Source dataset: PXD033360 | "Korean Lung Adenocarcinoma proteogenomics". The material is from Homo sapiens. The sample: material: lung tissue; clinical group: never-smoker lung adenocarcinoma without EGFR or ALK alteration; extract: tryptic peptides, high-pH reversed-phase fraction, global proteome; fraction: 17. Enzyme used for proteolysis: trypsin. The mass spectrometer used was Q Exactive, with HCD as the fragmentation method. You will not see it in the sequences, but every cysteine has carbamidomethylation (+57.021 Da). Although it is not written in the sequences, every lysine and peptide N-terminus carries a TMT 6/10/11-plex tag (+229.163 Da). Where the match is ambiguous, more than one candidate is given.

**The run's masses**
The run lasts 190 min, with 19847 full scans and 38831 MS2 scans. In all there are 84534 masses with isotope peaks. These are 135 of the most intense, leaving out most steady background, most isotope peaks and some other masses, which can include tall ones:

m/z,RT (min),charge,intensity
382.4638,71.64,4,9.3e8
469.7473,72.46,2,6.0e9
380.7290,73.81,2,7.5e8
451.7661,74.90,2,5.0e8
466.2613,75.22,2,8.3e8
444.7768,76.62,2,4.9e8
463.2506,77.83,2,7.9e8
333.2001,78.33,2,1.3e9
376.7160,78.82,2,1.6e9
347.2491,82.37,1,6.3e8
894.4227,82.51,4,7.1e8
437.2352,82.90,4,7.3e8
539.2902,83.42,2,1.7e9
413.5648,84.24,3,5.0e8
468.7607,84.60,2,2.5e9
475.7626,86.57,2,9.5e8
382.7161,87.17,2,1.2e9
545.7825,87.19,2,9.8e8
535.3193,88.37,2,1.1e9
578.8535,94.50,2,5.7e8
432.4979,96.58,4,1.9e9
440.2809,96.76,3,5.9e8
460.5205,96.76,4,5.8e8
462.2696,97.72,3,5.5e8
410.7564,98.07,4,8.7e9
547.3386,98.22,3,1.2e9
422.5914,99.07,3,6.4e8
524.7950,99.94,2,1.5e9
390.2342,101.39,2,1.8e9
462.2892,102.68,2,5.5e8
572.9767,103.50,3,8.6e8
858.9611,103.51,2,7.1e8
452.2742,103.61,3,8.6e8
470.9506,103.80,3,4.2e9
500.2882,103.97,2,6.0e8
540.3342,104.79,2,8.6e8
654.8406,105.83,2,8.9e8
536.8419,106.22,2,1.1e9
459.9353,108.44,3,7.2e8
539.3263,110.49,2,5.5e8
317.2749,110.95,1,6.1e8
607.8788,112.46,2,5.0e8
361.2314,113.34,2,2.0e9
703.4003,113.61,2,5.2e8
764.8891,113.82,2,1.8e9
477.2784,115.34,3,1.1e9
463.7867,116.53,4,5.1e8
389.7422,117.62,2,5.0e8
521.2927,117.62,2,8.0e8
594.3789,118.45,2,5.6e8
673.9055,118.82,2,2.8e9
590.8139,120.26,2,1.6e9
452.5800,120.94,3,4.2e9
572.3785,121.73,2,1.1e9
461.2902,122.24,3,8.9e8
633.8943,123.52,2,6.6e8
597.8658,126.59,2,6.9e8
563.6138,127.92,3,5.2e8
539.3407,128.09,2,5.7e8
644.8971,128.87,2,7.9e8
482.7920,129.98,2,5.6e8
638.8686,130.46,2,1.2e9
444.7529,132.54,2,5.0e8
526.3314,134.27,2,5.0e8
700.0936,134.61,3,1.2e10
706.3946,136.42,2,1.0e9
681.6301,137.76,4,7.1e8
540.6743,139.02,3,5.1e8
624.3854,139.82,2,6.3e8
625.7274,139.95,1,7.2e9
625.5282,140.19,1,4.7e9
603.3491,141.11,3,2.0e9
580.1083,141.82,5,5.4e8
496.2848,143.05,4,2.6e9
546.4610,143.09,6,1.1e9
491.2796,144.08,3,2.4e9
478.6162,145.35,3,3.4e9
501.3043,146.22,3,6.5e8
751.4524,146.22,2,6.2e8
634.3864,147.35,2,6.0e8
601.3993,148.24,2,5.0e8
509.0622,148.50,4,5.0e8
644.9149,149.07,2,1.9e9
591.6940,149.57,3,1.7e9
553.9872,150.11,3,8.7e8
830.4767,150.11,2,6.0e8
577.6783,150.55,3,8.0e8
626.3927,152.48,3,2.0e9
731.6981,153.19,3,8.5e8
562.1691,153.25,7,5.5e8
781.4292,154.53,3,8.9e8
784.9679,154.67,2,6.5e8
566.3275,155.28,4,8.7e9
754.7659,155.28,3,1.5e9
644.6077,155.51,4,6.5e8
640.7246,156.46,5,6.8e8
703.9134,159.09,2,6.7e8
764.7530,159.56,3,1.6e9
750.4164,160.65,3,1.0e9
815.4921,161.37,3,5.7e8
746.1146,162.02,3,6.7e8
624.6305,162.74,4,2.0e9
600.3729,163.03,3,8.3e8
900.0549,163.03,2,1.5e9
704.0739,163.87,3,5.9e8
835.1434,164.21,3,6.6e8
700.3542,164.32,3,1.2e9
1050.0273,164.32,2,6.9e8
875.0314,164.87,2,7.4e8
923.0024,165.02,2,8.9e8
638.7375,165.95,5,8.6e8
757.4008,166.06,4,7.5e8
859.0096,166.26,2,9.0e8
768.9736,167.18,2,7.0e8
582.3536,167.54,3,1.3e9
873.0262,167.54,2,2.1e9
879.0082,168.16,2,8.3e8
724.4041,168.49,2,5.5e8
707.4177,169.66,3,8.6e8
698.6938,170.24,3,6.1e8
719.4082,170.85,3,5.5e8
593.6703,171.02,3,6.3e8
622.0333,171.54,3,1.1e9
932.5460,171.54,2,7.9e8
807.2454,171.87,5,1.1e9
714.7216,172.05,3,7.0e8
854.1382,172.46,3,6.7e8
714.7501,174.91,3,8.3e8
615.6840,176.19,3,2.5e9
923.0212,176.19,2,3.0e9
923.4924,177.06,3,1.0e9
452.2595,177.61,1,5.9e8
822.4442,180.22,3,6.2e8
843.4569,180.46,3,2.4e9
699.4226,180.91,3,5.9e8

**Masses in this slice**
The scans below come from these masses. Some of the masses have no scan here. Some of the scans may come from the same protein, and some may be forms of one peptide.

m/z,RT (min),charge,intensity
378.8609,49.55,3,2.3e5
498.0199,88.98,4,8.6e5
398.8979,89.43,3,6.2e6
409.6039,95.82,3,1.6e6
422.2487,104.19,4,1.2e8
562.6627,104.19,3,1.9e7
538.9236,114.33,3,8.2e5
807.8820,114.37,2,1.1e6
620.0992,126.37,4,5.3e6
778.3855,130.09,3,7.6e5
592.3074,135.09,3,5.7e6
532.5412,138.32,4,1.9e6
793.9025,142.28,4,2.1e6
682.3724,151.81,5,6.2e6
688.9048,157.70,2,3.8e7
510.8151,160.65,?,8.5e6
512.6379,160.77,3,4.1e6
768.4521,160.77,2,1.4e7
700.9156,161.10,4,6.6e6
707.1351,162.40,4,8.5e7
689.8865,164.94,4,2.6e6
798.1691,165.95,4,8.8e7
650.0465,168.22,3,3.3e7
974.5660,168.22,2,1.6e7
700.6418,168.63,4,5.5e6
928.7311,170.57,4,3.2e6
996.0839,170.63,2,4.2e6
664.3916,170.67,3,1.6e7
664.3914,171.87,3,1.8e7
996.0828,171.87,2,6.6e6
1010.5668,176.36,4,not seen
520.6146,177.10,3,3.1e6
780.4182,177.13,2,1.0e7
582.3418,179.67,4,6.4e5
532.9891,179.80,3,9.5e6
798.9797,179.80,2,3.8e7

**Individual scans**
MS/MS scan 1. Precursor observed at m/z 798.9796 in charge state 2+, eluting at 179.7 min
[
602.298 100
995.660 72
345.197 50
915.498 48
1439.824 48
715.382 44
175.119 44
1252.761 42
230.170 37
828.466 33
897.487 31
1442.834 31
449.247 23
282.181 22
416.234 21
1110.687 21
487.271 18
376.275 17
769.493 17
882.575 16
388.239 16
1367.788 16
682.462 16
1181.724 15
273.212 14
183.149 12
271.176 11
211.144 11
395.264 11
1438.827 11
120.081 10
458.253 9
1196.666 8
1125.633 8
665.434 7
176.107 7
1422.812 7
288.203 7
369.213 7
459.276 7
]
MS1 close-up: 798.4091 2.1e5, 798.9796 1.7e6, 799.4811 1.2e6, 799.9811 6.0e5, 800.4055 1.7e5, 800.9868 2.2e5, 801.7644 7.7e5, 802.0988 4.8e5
Matched peaks: 175.119 is y1; 288.203 is y2; 682.462 is y6; 769.493 is y7; 882.575 is y8; 995.660 is y9; 1110.687 is y10; 1181.724 is y11; 1252.761 is y12; 345.197 is b1; 416.234 is b2; 487.271 is b3; 602.298 is b4; 715.382 is b5; 828.466 is b6; 915.498 is b7; 1125.633 is b9; 1196.666 is b10; 271.176 is y2-NH3; 665.434 is y6-NH3; 897.487 is b7-H2O; 388.239 is a2; 459.276 is a3; 183.149 is internal-PL-CO; 211.144 is internal-PL; 282.181 is internal-PLA; 369.213 is internal-SPLA; 395.264 is internal-PLAL; 230.170 is intact tag
Putative peptide: DAADLLSPLALLR, 0.99

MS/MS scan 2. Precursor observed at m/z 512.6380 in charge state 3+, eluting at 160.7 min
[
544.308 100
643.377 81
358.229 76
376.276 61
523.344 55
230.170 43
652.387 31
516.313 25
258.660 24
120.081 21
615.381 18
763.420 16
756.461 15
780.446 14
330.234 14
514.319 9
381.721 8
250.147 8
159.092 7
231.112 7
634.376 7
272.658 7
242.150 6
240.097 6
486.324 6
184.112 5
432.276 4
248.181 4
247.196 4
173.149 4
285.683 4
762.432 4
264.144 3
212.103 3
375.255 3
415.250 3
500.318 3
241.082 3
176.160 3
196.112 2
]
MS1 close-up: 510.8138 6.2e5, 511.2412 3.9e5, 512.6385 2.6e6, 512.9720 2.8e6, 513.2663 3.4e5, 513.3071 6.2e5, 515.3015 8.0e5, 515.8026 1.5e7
Matched peaks: 376.276 is y1; 523.344 is y2; 652.387 is y3; 780.446 is y4; 358.229 is b1; 544.308 is b2; 643.377 is b3; 756.461 is b4; 634.376 is y3-H2O; 762.432 is y4-H2O; 763.420 is y4-NH3; 381.721 is y4-H2O++; 330.234 is a1; 516.313 is a2; 615.381 is a3; 242.150 is internal-IQ; 120.081 is Imm-F; 159.092 is Imm-W; 230.170 is intact tag
Putative peptide: QWVIQEFK, 0.99

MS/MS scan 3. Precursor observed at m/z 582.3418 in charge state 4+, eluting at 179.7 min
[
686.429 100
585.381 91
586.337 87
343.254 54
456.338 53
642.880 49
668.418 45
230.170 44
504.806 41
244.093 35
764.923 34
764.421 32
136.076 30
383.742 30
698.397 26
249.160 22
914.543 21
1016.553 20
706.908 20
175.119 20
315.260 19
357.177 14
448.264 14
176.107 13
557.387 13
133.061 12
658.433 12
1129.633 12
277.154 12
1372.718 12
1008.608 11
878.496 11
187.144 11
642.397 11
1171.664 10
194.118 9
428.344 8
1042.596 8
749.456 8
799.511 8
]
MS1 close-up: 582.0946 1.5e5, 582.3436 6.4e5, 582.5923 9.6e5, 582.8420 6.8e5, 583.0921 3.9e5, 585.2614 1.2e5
Matched peaks: 175.119 is y1; 383.742 is y4++; 448.264 is y5++; 1008.608 is y6; 504.806 is y6++; 1171.664 is y7; 586.337 is y7++; 642.880 is y8++; 706.908 is y9++; 764.421 is y10++; 343.254 is b1; 456.338 is b2; 585.381 is b3; 686.429 is b4; 799.511 is b5; 914.543 is b6; 1042.596 is b7; 749.456 is y4-NH3; 878.496 is y5-NH3; 698.397 is y9-NH3++; 668.418 is b4-H2O; 315.260 is a1; 428.344 is a2; 557.387 is a3; 658.433 is a4; 244.093 is internal-DQ; 249.160 is internal-LY-CO; 277.154 is internal-LY; 357.177 is internal-IDQ; 136.076 is Imm-Y; 230.170 is intact tag; 764.923 is y10++ M+1
Putative peptide: LLETIDQLYLEYAKR, 0.99

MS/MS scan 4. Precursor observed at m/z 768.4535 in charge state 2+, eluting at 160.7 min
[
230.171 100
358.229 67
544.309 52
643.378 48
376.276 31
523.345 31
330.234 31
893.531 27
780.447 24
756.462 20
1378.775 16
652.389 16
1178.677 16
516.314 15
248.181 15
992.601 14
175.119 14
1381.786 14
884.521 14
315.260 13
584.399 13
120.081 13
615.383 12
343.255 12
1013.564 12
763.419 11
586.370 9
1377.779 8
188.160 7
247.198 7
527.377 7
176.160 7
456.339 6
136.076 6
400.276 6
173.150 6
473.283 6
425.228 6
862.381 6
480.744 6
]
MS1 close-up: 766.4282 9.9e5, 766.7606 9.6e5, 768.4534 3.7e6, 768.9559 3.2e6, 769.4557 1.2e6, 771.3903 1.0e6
Same neutral mass as scan 2, at another charge and at about the same time. Recurring here: scan 2's b1, b2, b3, b4, y1, y2, y3 and y4.
Matched peaks: 376.276 is y1; 523.345 is y2; 652.389 is y3; 780.447 is y4; 893.531 is y5; 992.601 is y6; 1178.677 is y7; 358.229 is b1; 544.309 is b2; 643.378 is b3; 756.462 is b4; 884.521 is b5; 1013.564 is b6; 763.419 is y4-NH3; 330.234 is a1; 516.314 is a2; 615.383 is a3; 120.081 is Imm-F; 230.171 is intact tag
Putative peptide: QWVIQEFK, 0.99

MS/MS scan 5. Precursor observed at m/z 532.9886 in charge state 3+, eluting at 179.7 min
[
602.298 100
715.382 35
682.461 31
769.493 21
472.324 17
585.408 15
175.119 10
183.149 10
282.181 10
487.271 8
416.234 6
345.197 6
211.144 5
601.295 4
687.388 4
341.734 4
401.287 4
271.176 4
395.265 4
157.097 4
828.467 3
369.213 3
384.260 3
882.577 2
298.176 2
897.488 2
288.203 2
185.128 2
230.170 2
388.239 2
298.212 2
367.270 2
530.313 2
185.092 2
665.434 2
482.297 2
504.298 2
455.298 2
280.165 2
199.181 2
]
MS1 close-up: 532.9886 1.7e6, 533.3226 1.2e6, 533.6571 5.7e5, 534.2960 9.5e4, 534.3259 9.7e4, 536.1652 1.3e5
Same neutral mass as scan 1, in a different charge state and at about the same time. The peaks in common include that scan's b4, b5, b6, y1, y2, y6, y7 and y8.
Matched peaks: 175.119 is y1; 288.203 is y2; 401.287 is y3; 472.324 is y4; 585.408 is y5; 682.461 is y6; 341.734 is y6++; 769.493 is y7; 882.577 is y8; 345.197 is b1; 416.234 is b2; 487.271 is b3; 602.298 is b4; 715.382 is b5; 828.467 is b6; 271.176 is y2-NH3; 384.260 is y3-NH3; 455.298 is y4-NH3; 665.434 is y6-NH3; 897.488 is b7-H2O; 388.239 is a2; 687.388 is a5; 157.097 is internal-SP-CO; 183.149 is internal-PL-CO; 185.092 is internal-SP; 185.128 is internal-LA; 211.144 is internal-PL; 280.165 is internal-LSP-H2O; 282.181 is internal-PLA; 298.176 is internal-LSP; 298.212 is internal-LAL; 369.213 is internal-SPLA; 395.265 is internal-PLAL; 230.170 is intact tag
Putative peptide: DAADLLSPLALLR, 0.99

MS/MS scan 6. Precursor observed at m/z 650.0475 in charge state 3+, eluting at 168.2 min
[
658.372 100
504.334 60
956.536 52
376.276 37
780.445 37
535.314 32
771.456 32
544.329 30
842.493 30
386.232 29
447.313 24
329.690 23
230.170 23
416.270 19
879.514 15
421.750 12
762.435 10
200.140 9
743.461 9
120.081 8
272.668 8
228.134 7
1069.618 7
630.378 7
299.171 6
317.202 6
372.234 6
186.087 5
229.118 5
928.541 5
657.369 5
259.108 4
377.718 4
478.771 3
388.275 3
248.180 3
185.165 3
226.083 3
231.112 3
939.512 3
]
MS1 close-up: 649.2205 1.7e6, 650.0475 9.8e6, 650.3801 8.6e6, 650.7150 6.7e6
Matched peaks: 376.276 is y1; 447.313 is y2; 504.334 is y3; 780.445 is y5; 879.514 is y6; 317.202 is b1; 416.270 is b2; 544.329 is b3; 658.372 is b4; 771.456 is b5; 842.493 is b6; 956.536 is b7; 1069.618 is b8; 762.435 is y5-H2O; 939.512 is b7-NH3; 388.275 is a2; 630.378 is a4; 743.461 is a5; 928.541 is a7; 186.087 is internal-AN; 200.140 is internal-VQ-CO; 228.134 is internal-VQ; 229.118 is internal-VE; 299.171 is internal-NLA; 120.081 is Imm-F; 230.170 is intact tag
Putative peptide: SVQNLANLVEFGAK, 0.99

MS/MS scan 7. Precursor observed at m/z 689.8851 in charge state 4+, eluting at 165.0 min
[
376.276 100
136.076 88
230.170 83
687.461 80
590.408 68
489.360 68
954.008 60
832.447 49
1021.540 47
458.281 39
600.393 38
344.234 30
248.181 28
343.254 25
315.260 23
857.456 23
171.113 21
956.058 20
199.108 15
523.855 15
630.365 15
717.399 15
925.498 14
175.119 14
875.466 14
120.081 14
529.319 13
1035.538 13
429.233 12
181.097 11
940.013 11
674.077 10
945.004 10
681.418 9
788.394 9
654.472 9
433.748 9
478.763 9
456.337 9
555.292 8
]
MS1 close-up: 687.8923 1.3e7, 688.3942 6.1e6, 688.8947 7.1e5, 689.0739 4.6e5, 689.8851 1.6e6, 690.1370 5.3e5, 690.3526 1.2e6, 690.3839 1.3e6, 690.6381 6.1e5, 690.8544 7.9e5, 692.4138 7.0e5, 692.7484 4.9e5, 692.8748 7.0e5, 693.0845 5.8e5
Matched peaks: 376.276 is y1; 489.360 is y2; 590.408 is y3; 687.461 is y4; 344.234 is y4++; 343.254 is b1; 458.281 is b2; 529.319 is b3; 630.365 is b4; 717.399 is b5; 875.466 is b7; 832.447 is b14++; 925.498 is b16++; 954.008 is b17++; 1035.538 is b18++; 857.456 is b7-H2O; 945.004 is b17-H2O++; 315.260 is a1; 171.113 is internal-PT-CO; 181.097 is internal-PT-H2O; 199.108 is internal-PT; 120.081 is Imm-F; 136.076 is Imm-Y; 230.170 is intact tag
Putative peptide: IDATSASVLASRFDVSGYPTIK, 0.99

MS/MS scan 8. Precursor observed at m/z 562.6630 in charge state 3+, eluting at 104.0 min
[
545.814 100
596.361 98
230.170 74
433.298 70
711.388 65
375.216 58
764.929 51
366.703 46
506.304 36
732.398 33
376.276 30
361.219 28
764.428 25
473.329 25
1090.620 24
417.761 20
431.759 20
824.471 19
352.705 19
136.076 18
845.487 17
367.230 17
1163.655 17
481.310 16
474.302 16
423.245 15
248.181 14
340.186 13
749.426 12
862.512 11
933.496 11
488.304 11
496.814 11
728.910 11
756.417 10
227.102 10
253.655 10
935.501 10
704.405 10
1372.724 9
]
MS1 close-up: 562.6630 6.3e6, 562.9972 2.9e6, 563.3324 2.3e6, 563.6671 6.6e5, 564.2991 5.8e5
Matched peaks: 376.276 is y1; 433.298 is y2; 596.361 is y3; 711.388 is y4; 824.471 is y5; 1163.655 is y8; 367.230 is b1; 749.426 is b4; 375.216 is b4++; 862.512 is b5; 431.759 is b5++; 488.304 is b6++; 1090.620 is b7; 545.814 is b7++; 506.304 is b2-NH3; 253.655 is b2-NH3++; 732.398 is b4-NH3; 366.703 is b4-NH3++; 845.487 is b5-NH3; 423.245 is b5-NH3++; 227.102 is internal-PE; 340.186 is internal-PEL; 136.076 is Imm-Y; 230.170 is intact tag
Putative peptide: HRPELIDYGK, 0.99

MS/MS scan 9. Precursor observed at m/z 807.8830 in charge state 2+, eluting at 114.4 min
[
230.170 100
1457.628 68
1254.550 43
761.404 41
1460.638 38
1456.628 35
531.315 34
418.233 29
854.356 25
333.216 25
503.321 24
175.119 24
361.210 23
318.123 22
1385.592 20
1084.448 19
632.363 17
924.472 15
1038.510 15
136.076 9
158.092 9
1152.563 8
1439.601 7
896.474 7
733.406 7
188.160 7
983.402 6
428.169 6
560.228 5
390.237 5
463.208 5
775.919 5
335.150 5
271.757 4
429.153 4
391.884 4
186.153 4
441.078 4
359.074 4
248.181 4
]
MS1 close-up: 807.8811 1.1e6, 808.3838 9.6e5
Matched peaks: 175.119 is y1; 335.150 is y2; 463.208 is y3; 854.356 is y6; 983.402 is y7; 1084.448 is y8; 1254.550 is y10; 361.210 is b1; 418.233 is b2; 531.315 is b3; 632.363 is b4; 761.404 is b5; 924.472 is b6; 1038.510 is b7; 1152.563 is b8; 158.092 is y1-NH3; 318.123 is y2-NH3; 560.228 is y4-NH3; 333.216 is a1; 390.237 is a2; 503.321 is a3; 733.406 is a5; 896.474 is a6; 136.076 is Imm-Y; 230.170 is intact tag
Putative peptide: MGITEYNNQCR, 0.99

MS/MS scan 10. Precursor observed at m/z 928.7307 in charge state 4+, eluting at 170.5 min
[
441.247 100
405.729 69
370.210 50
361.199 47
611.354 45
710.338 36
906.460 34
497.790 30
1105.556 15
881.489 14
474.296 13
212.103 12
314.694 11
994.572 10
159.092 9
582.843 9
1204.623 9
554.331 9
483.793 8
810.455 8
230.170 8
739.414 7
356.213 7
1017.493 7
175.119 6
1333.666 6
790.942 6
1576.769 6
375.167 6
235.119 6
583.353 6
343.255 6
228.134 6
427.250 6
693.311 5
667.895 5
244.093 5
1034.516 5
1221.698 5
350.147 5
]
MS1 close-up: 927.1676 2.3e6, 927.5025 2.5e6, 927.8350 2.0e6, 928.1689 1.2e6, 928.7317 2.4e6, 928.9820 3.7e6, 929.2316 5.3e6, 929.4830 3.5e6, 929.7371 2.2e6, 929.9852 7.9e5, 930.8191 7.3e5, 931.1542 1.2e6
Matched peaks: 175.119 is y1; 361.199 is y2; 710.338 is y5; 906.460 is y7; 1034.516 is y8; 1105.556 is y9; 1204.623 is y10; 1333.666 is y11; 1576.769 is y13; 343.255 is b1; 474.296 is b2; 611.354 is b3; 739.414 is b4; 370.210 is b4++; 810.455 is b5; 405.729 is b5++; 881.489 is b6; 441.247 is b6++; 994.572 is b7; 497.790 is b7++; 554.331 is b8++; 582.843 is b9++; 1221.698 is b10; 667.895 is b11++; 693.311 is y5-NH3; 1017.493 is y8-NH3; 212.103 is internal-PN; 228.134 is internal-LGG; 235.119 is internal-PH; 244.093 is internal-QD; 350.147 is internal-PHD; 375.167 is internal-PNY; 159.092 is Imm-W; 230.170 is intact tag
Putative peptide: LMHQAALLGGLIQDAPNYGWEVAQPVPHDWR, 0.99

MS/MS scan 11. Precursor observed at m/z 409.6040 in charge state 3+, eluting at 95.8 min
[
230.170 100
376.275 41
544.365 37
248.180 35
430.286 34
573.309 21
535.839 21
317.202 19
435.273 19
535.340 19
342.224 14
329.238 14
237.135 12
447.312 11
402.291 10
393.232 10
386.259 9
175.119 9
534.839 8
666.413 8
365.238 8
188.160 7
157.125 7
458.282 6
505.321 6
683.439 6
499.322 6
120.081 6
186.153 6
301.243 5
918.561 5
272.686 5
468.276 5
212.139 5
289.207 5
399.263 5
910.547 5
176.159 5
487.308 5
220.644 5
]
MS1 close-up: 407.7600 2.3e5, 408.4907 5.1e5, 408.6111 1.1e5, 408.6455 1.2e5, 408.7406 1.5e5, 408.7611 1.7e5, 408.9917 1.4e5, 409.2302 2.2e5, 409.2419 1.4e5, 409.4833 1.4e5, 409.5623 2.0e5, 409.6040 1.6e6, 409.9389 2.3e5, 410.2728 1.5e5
Matched peaks: 376.275 is y1; 447.312 is y2; 544.365 is y3; 272.686 is y3++; 399.263 is y5++; 317.202 is b1; 430.286 is b2; 683.439 is b4; 342.224 is b4++; 666.413 is b4-NH3; 289.207 is a1; 402.291 is a2; 230.170 is intact tag
Putative peptide: SLPRPAK, 0.98

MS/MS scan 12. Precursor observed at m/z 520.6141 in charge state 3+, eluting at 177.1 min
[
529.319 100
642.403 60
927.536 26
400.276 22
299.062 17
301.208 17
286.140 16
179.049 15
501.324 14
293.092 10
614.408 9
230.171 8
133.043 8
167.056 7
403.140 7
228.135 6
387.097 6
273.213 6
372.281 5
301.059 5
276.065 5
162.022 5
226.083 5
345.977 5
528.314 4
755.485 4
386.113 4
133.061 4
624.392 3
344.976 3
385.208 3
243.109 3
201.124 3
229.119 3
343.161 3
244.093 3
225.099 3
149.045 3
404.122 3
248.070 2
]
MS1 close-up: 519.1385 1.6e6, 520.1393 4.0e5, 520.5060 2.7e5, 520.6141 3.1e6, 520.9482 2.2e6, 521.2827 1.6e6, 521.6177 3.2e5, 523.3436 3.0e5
Matched peaks: 179.049 is y1; 293.092 is y2; 301.208 is b1; 400.276 is b2; 529.319 is b3; 642.403 is b4; 755.485 is b5; 927.536 is b7; 276.065 is y2-NH3; 403.140 is y3-H2O; 404.122 is y3-NH3; 624.392 is b4-H2O; 273.213 is a1; 372.281 is a2; 501.324 is a3; 614.408 is a4; 201.124 is internal-VE-CO; 228.135 is internal-VQ; 229.119 is internal-VE; 243.109 is internal-QN; 286.140 is internal-LGD; 385.208 is internal-GDIV; 133.043 is Imm-C(cam); 230.171 is intact tag
Putative peptide: AVELLGDIVQNC, 0.99

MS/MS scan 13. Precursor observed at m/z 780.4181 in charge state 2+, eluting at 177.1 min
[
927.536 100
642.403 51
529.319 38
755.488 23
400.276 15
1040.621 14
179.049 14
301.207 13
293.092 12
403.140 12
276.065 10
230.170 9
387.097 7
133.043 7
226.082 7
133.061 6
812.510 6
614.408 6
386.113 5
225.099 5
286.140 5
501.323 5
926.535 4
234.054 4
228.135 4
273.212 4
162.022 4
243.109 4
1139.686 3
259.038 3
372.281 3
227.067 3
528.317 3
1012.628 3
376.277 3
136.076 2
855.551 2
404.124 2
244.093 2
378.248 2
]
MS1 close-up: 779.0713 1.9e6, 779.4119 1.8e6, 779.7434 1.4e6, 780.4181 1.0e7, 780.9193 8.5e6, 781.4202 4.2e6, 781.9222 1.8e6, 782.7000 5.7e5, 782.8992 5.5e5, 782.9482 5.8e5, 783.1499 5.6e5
Same neutral mass as scan 12, at another charge and at about the same time. Recurring here: that scan's b1, b2, b3, b4, b5, b7, y1 and y2.
Matched peaks: 179.049 is y1; 293.092 is y2; 301.207 is b1; 400.276 is b2; 529.319 is b3; 642.403 is b4; 755.488 is b5; 812.510 is b6; 927.536 is b7; 1040.621 is b8; 1139.686 is b9; 276.065 is y2-NH3; 403.140 is y3-H2O; 404.124 is y3-NH3; 273.212 is a1; 372.281 is a2; 501.323 is a3; 614.408 is a4; 1012.628 is a8; 228.135 is internal-VQ; 243.109 is internal-QN; 286.140 is internal-LGD; 133.043 is Imm-C(cam); 230.170 is intact tag
Putative peptide: AVELLGDIVQNC, 0.99

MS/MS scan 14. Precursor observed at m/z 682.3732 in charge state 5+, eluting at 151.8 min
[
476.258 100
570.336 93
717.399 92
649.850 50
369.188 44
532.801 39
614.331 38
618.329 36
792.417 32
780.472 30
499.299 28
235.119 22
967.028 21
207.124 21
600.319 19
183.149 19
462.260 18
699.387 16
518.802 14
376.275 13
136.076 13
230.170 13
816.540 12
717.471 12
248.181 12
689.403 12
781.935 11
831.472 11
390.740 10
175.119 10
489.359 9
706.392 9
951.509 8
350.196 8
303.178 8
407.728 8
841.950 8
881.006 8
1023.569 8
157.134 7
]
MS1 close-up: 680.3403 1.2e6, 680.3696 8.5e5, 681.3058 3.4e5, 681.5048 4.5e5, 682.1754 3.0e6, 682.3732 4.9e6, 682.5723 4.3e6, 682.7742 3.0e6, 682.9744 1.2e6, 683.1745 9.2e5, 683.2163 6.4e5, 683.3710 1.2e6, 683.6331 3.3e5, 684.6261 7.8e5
Matched peaks: 175.119 is y1; 303.178 is y3; 618.329 is b4; 717.399 is b5; 951.509 is b7; 476.258 is b7++; 532.801 is b8++; 614.331 is b9++; 649.850 is b10++; 706.392 is b11++; 792.417 is b13++; 841.950 is b14++; 499.299 is y5-CH4SO; 570.336 is y6-CH4SO; 780.472 is y8-CH4SO; 600.319 is b4-H2O; 699.387 is b5-H2O; 689.403 is a5; 207.124 is internal-PH-CO; 235.119 is internal-PH; 136.076 is Imm-Y; 230.170 is intact tag
Putative peptide: EATSVPHIYAIGDVVEGRPELTPIAIM(ox)AGR, 0.90

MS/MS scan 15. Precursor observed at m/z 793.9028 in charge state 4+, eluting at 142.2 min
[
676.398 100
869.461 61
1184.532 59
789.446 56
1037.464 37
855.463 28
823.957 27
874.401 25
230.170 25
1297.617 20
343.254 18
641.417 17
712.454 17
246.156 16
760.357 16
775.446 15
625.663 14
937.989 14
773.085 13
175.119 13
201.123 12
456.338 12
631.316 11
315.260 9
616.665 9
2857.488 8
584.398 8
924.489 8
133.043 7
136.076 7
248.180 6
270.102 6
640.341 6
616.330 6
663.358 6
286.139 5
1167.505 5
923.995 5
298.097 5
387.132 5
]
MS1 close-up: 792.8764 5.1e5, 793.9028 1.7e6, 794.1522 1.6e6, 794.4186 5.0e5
Matched peaks: 175.119 is y1; 246.156 is y2; 631.316 is y5; 760.357 is y6; 874.401 is y7; 1037.464 is y8; 1184.532 is y9; 1297.617 is y10; 343.254 is b1; 456.338 is b2; 584.398 is b3; 641.417 is b4; 712.454 is b5; 676.398 is b11++; 789.446 is b13++; 869.461 is b14++; 937.989 is b15++; 625.663 is b15+++; 663.358 is b16+++; 1167.505 is y9-NH3; 315.260 is a1; 270.102 is internal-CH-CO; 298.097 is internal-CH; 387.132 is internal-PEC; 640.341 is internal-PTIRGD; 133.043 is Imm-C(cam); 136.076 is Imm-Y; 230.170 is intact tag
Putative peptide: LIQGAPTIRGDPECHLFYNEQQEAR via the M+1 peak, 0.99

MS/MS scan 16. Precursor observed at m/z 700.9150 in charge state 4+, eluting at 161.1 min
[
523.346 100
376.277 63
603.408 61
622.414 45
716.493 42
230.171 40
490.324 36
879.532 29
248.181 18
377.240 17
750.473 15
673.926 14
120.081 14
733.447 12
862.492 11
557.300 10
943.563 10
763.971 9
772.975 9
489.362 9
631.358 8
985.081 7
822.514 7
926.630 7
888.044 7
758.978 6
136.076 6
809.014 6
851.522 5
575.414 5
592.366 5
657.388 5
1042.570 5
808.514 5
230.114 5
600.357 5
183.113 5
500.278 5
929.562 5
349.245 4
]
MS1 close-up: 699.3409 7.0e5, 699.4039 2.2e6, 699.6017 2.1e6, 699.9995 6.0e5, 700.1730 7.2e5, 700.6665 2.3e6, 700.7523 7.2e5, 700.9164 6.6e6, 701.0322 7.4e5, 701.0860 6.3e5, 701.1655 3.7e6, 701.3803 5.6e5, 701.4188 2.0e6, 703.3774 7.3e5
Matched peaks: 376.277 is y1; 523.346 is y2; 622.414 is y3; 750.473 is y4; 851.522 is y5; 377.240 is b1; 490.324 is b2; 603.408 is b3; 716.493 is b4; 926.630 is b6; 733.447 is y4-NH3; 349.245 is a1; 575.414 is a3; 230.114 is internal-QT; 120.081 is Imm-F; 230.171 is intact tag
Putative peptide: FLIIPLHSLM(ox)PTVNQTQVFK, 0.90

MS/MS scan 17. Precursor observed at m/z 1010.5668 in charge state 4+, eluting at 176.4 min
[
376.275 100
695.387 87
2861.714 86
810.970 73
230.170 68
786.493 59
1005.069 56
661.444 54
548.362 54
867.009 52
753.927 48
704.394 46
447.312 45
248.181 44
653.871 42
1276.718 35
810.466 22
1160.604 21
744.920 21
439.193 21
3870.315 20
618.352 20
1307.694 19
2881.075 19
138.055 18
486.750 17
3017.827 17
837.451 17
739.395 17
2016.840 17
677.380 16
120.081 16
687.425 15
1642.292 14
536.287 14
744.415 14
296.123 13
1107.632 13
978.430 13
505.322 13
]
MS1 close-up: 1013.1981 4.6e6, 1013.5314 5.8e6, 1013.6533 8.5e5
Matched peaks: 376.275 is y1; 447.312 is y2; 548.362 is y3; 661.444 is y4; 1276.718 is y10; 687.425 is b5; 786.493 is b6; 1107.632 is b9; 618.352 is b10++; 653.871 is b11++; 704.394 is b12++; 753.927 is b13++; 810.466 is b14++; 867.009 is b15++; 1005.069 is b17++; 1160.604 is y9-NH3; 695.387 is b12-H2O++; 744.920 is b13-H2O++; 120.081 is Imm-F; 230.170 is intact tag; 810.970 is b14++ M+1
Putative peptide: GITSVVPSHQATVLLFEPSNGTLLAVMDGNVITAK via the M+1 peak, 0.80; else GITSVVPSHQATVLLFEPSN(deam)GTLLAVMDGNVITAK, 0.10
The extra dalton could be deamidation or an isotope peak.

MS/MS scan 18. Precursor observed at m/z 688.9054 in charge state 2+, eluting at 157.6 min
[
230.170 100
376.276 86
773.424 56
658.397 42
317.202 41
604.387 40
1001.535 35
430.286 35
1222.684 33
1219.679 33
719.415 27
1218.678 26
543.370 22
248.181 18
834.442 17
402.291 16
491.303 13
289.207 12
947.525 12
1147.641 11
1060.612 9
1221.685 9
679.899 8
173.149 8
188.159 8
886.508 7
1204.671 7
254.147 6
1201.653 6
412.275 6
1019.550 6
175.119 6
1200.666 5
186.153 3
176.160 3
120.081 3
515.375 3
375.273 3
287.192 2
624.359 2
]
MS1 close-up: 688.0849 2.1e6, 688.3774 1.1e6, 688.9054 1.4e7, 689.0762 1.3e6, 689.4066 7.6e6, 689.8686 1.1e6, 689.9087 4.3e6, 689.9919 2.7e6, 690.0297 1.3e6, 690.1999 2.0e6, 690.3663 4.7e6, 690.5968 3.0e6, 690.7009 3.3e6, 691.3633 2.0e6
Matched peaks: 376.276 is y1; 491.303 is y2; 604.387 is y3; 719.415 is y4; 834.442 is y5; 947.525 is y6; 1060.612 is y7; 317.202 is b1; 430.286 is b2; 543.370 is b3; 658.397 is b4; 773.424 is b5; 886.508 is b6; 1001.535 is b7; 412.275 is b2-H2O; 289.207 is a1; 402.291 is a2; 515.375 is a3; 679.899 is p-H2O++; 230.170 is intact tag
Putative peptide: SLLDDLDK, 0.99

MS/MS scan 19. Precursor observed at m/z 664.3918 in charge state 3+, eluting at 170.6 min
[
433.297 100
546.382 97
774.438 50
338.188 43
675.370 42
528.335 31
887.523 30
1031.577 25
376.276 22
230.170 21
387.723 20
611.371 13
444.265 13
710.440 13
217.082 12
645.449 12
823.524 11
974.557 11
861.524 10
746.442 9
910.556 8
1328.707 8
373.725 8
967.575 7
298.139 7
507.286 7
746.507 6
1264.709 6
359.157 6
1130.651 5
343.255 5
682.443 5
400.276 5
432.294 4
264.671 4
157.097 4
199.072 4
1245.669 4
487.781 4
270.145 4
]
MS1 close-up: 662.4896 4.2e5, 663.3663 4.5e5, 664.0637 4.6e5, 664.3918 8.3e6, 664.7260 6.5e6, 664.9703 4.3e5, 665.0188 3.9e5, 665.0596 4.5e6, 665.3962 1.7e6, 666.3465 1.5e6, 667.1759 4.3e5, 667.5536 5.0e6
Matched peaks: 376.276 is y1; 433.297 is y2; 546.382 is y3; 645.449 is y4; 861.524 is y6; 343.255 is b1; 400.276 is b2; 528.335 is b3; 675.370 is b4; 774.438 is b5; 887.523 is b6; 974.557 is b7; 1031.577 is b8; 1130.651 is b9; 1245.669 is b10; 611.371 is b4-CH4SO; 710.440 is b5-CH4SO; 823.524 is b6-CH4SO; 910.556 is b7-CH4SO; 967.575 is b8-CH4SO; 1328.707 is b11-H2O; 746.442 is a5; 157.097 is internal-GV; 199.072 is internal-DT-H2O; 217.082 is internal-DT; 359.157 is internal-SGVD; 230.170 is intact tag
Putative peptide: LGQM(ox)VLSGVDTVLGK, 0.99

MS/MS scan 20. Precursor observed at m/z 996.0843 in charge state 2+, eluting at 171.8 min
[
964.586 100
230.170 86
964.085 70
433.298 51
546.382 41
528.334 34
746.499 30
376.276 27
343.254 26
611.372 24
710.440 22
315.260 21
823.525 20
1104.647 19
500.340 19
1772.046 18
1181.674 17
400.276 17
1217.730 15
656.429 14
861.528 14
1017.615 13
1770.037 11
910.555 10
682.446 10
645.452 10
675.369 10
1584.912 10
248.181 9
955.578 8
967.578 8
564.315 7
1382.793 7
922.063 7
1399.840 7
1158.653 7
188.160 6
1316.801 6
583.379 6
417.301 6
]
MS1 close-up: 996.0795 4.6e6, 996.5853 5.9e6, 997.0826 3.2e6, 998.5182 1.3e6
The same neutral mass as scan 19, at another charge. The peaks in common include that scan's b2, b3, b4, y1, y2, y3, y4 and y6.
Matched peaks: 376.276 is y1; 433.298 is y2; 546.382 is y3; 645.452 is y4; 746.499 is y5; 861.528 is y6; 1017.615 is y8; 1104.647 is y9; 1217.730 is y10; 1316.801 is y11; 343.254 is b1; 400.276 is b2; 528.334 is b3; 675.369 is b4; 1399.840 is y12-CH4SO; 1584.912 is y14-CH4SO; 611.372 is b4-CH4SO; 710.440 is b5-CH4SO; 823.525 is b6-CH4SO; 910.555 is b7-CH4SO; 967.578 is b8-CH4SO; 1181.674 is b10-CH4SO; 315.260 is a1; 500.340 is a3; 964.085 is p-CH4SO++; 230.170 is intact tag; 964.586 is p-CH4SO++ M+1
Putative peptide: LGQM(ox)VLSGVDTVLGK, 0.99

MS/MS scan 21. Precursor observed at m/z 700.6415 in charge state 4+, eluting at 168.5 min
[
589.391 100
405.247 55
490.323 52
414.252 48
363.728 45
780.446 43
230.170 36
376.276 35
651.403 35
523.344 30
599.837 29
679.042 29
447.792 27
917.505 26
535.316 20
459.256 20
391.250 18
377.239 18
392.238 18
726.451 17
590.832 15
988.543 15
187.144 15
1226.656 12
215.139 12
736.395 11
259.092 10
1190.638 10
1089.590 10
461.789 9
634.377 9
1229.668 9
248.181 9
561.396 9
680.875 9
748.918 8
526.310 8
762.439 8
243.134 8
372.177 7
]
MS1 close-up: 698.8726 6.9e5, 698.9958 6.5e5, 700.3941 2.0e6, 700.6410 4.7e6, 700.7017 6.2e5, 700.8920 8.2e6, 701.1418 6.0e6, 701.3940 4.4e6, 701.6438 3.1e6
Matched peaks: 376.276 is y1; 523.344 is y2; 651.403 is y3; 780.446 is y4; 917.505 is y5; 459.256 is y5++; 988.543 is y6; 1089.590 is y7; 1190.638 is y8; 680.875 is y10++; 377.239 is b1; 490.323 is b2; 589.391 is b3; 726.451 is b4; 363.728 is b4++; 414.252 is b5++; 535.316 is b7++; 599.837 is b8++; 748.918 is b11++; 634.377 is y3-NH3; 762.439 is y4-H2O; 736.395 is y11-NH3++; 405.247 is b5-H2O++; 461.789 is b6-H2O++; 526.310 is b7-H2O++; 590.832 is b8-H2O++; 561.396 is a3; 187.144 is internal-TI-CO; 215.139 is internal-TI; 243.134 is internal-IE; 259.092 is internal-EE; 372.177 is internal-IEE; 230.170 is intact tag
Putative peptide: FIVHTIEEIQGLTTAHEQFK, 0.99

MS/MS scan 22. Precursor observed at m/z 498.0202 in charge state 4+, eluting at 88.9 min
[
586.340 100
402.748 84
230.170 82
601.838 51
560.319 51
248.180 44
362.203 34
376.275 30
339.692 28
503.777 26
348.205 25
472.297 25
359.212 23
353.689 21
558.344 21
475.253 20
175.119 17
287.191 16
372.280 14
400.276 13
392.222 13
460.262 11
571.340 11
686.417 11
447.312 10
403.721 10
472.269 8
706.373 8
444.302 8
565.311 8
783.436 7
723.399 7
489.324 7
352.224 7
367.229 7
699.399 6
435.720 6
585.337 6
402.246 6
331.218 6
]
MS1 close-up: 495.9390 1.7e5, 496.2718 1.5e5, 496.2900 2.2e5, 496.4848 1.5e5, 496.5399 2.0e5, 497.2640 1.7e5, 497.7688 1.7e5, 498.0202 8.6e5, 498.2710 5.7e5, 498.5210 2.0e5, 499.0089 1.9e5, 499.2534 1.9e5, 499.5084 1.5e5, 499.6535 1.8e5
Matched peaks: 376.275 is y1; 352.224 is y4++; 402.748 is y5++; 460.262 is y6++; 503.777 is y7++; 560.319 is y8++; 359.212 is b1; 472.297 is b2; 586.340 is b3; 723.399 is b4; 362.203 is b4++; 435.720 is b5++; 686.417 is y4-NH3; 706.373 is b4-NH3; 353.689 is b4-NH3++; 331.218 is a1; 444.302 is a2; 558.344 is a3; 230.170 is intact tag
Putative peptide: ELNHM(ox)LSDTGNRK, 0.99

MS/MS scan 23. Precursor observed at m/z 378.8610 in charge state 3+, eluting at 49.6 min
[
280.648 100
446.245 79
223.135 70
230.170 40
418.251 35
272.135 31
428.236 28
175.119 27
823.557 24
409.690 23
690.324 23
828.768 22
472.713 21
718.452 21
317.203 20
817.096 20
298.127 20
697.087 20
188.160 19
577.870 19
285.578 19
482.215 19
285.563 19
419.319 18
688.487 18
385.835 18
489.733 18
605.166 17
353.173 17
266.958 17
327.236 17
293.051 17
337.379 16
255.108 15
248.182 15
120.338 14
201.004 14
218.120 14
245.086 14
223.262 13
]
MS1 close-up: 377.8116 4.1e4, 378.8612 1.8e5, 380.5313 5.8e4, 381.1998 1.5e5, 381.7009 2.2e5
Matched peaks: 175.119 is y1; 223.135 is y3++; 280.648 is y4++; 409.690 is y6++; 317.203 is b1; 446.245 is b2; 272.135 is y2-NH3; 428.236 is b2-H2O; 418.251 is a2; 230.170 is intact tag
Putative peptide: SEEDRNR, 0.65

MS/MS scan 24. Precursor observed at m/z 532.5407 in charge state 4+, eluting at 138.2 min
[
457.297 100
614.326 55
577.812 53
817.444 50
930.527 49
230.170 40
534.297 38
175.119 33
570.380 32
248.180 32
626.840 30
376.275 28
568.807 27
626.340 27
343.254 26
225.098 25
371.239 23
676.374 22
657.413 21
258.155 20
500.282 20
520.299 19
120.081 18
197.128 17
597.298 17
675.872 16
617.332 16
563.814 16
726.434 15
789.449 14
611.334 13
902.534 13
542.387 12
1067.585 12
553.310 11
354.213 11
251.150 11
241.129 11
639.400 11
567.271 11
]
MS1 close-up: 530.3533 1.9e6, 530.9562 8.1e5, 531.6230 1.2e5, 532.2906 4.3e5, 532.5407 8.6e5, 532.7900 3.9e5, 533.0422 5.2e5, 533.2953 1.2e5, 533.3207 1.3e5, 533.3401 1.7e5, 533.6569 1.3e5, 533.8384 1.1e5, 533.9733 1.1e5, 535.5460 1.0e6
Matched peaks: 175.119 is y1; 343.254 is b1; 457.297 is b2; 570.380 is b3; 657.413 is b4; 817.444 is b5; 930.527 is b6; 1067.585 is b7; 534.297 is b7++; 577.812 is b8++; 626.340 is b9++; 675.872 is b10++; 258.155 is y2-CH4SO; 371.239 is y3-CH4SO; 500.282 is y4-CH4SO; 614.326 is y5-CH4SO; 639.400 is b4-H2O; 568.807 is b8-H2O++; 617.332 is b9-H2O++; 542.387 is a3; 789.449 is a5; 902.534 is a6; 197.128 is internal-PV; 225.098 is internal-HS; 251.150 is internal-IH; 230.170 is intact tag; 626.840 is b9++ M+1; 676.374 is b10++ M+1
Putative peptide: LNLSCIHSPVVNELM(ox)R, 0.90

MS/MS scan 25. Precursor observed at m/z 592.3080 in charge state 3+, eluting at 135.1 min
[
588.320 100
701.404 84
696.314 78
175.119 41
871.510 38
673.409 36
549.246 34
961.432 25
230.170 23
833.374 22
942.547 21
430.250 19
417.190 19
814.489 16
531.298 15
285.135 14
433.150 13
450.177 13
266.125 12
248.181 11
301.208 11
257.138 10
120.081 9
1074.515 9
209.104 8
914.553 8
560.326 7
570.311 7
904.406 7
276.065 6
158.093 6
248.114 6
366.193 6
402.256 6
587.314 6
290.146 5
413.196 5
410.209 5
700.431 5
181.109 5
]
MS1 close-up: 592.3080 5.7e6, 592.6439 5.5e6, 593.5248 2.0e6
Matched peaks: 175.119 is y1; 290.146 is y2; 450.177 is y3; 549.246 is y4; 696.314 is y5; 833.374 is y6; 417.190 is y6++; 904.406 is y7; 961.432 is y8; 1074.515 is y9; 301.208 is b1; 430.250 is b2; 531.298 is b3; 588.320 is b4; 701.404 is b5; 814.489 is b6; 871.510 is b7; 942.547 is b8; 158.093 is y1-NH3; 433.150 is y3-NH3; 570.311 is b4-H2O; 402.256 is a2; 560.326 is a4; 673.409 is a5; 914.553 is a8; 181.109 is internal-AH-CO; 209.104 is internal-AH; 257.138 is internal-HF-CO; 266.125 is internal-GAH; 276.065 is internal-CD; 285.135 is internal-HF; 413.196 is internal-GAHF; 120.081 is Imm-F; 230.170 is intact tag
Putative peptide: AETGLLGAHFVCDR, 0.99

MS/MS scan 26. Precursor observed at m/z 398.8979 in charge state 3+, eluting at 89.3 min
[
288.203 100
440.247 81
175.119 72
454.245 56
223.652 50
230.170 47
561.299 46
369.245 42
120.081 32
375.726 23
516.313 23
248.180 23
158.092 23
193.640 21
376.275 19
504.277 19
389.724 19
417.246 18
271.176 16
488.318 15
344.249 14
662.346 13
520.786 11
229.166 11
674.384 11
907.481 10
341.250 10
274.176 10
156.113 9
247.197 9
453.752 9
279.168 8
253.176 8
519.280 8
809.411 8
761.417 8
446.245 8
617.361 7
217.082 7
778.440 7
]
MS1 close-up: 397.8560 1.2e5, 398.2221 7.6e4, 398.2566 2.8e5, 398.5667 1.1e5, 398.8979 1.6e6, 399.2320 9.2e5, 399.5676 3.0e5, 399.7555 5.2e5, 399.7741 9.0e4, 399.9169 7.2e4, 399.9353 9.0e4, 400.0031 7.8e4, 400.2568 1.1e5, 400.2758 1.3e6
Matched peaks: 175.119 is y1; 288.203 is y2; 417.246 is y3; 504.277 is y4; 561.299 is y5; 662.346 is y6; 809.411 is y7; 193.640 is b1++; 778.440 is b5; 389.724 is b5++; 907.481 is b6; 454.245 is b6++; 158.092 is y1-NH3; 271.176 is y2-NH3; 516.313 is b2-NH3; 617.361 is b3-NH3; 674.384 is b4-NH3; 761.417 is b5-NH3; 217.082 is internal-SE; 120.081 is Imm-F; 230.170 is intact tag
Putative peptide: RFTGSEIR, 0.99

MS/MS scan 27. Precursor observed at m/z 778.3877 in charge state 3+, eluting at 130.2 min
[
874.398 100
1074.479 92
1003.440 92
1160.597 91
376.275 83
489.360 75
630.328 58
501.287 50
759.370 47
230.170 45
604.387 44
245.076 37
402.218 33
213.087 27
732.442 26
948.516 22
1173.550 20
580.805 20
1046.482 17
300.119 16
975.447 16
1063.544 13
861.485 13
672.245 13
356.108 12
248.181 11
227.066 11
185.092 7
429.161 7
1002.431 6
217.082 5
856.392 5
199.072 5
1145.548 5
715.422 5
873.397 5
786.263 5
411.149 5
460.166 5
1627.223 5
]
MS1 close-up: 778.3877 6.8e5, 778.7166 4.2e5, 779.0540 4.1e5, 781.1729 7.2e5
Matched peaks: 376.275 is y1; 489.360 is y2; 604.387 is y3; 732.442 is y4; 861.485 is y5; 948.516 is y6; 1063.544 is y7; 1160.597 is y8; 580.805 is y8++; 402.218 is b2; 501.287 is b3; 630.328 is b4; 759.370 is b5; 874.398 is b6; 1003.440 is b7; 1074.479 is b8; 1173.550 is b9; 715.422 is y4-NH3; 856.392 is b6-H2O; 975.447 is a7; 1046.482 is a8; 1145.548 is a9; 185.092 is internal-PD-CO; 199.072 is internal-SE-H2O; 213.087 is internal-PD; 217.082 is internal-SE; 227.066 is internal-ED-H2O; 245.076 is internal-ED; 300.119 is internal-PDS; 429.161 is internal-PDSE; 460.166 is internal-DSEQ; 672.245 is internal-PDSEQD; 230.170 is intact tag
Putative peptide: GDVEEDEAVPDSEQDIK, 0.99

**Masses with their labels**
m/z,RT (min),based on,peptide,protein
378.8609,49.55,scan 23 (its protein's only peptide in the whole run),SEEDRNR (uncertain),"BID, if the peptide is right (rests on one peptide)"
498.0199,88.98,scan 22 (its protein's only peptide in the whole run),ELNHM(ox)LSDTGNRK,S100A16 (rests on one peptide)
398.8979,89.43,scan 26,RFTGSEIR,UQCRC1
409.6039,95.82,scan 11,SLPRPAK,NAV1
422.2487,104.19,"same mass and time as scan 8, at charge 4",HRPELIDYGK,ACTN1
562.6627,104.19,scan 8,HRPELIDYGK,ACTN1
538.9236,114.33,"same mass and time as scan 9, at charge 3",MGITEYNNQCR,IARS1
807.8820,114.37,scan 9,MGITEYNNQCR,IARS1
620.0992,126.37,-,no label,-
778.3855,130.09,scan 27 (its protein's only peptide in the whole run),GDVEEDEAVPDSEQDIK,TNPO2 (rests on one peptide)
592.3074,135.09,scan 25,AETGLLGAHFVCDR,UQCRC1
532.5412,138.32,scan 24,LNLSCIHSPVVNELM(ox)R,NOP58
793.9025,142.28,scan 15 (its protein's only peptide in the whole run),LIQGAPTIRGDPECHLFYNEQQEAR via the M+1 peak,IGFBP2 (rests on one peptide)
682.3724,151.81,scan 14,EATSVPHIYAIGDVVEGRPELTPIAIM(ox)AGR,TXNRD2
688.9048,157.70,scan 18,SLLDDLDK,NOP58
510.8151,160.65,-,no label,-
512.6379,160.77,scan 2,QWVIQEFK,FNTA
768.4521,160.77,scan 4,QWVIQEFK,FNTA
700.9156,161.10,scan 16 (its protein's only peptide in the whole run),FLIIPLHSLM(ox)PTVNQTQVFK,DHX36 (rests on one peptide)
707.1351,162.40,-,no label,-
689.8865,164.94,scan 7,IDATSASVLASRFDVSGYPTIK,PDIA4
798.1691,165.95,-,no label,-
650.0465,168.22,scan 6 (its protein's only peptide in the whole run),SVQNLANLVEFGAK,RASA1 (rests on one peptide)
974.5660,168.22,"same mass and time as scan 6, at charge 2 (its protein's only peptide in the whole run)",SVQNLANLVEFGAK,RASA1 (rests on one peptide)
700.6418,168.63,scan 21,FIVHTIEEIQGLTTAHEQFK,ACTN1
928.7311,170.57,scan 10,LMHQAALLGGLIQDAPNYGWEVAQPVPHDWR,TXNRD2
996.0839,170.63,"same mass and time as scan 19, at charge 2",LGQM(ox)VLSGVDTVLGK,PLIN3
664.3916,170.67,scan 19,LGQM(ox)VLSGVDTVLGK,PLIN3
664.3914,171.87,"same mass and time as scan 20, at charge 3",LGQM(ox)VLSGVDTVLGK,PLIN3
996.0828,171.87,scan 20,LGQM(ox)VLSGVDTVLGK,PLIN3
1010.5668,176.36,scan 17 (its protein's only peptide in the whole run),GITSVVPSHQATVLLFEPSNGTLLAVMDGNVITAK via the M+1 peak (uncertain),CRYM (rests on one peptide)
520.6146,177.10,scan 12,AVELLGDIVQNC,UQCRC1
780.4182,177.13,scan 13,AVELLGDIVQNC,UQCRC1
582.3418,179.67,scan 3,LLETIDQLYLEYAKR,ACTN1
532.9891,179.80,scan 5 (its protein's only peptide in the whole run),DAADLLSPLALLR,MFSD10 (rests on one peptide)
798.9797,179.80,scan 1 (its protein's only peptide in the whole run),DAADLLSPLALLR,MFSD10 (rests on one peptide)

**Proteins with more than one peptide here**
- Scans 3, 8 and 21: 3 peptides of Alpha-actinin-1 (ACTN1, P12814). These scans cover residues 186-195, 503-517 and 536-555 of its 892 residues.
- Scans 10 and 14: 2 peptides of Thioredoxin reductase 2, mitochondrial (TXNRD2, Q9NNW7). These scans cover residues 96-126 and 347-376 of its 524 residues.
- Scans 12, 13, 25 and 26: 3 peptides of Cytochrome b-c1 complex subunit 1, mitochondrial (UQCRC1, P31930). These scans cover residues 143-154, 269-276 and 349-362 of its 480 residues.
- Scans 18 and 24: 2 peptides of Nucleolar protein 58 (NOP58, Q9Y2X3). These scans cover residues 102-117 and 167-174 of its 529 residues.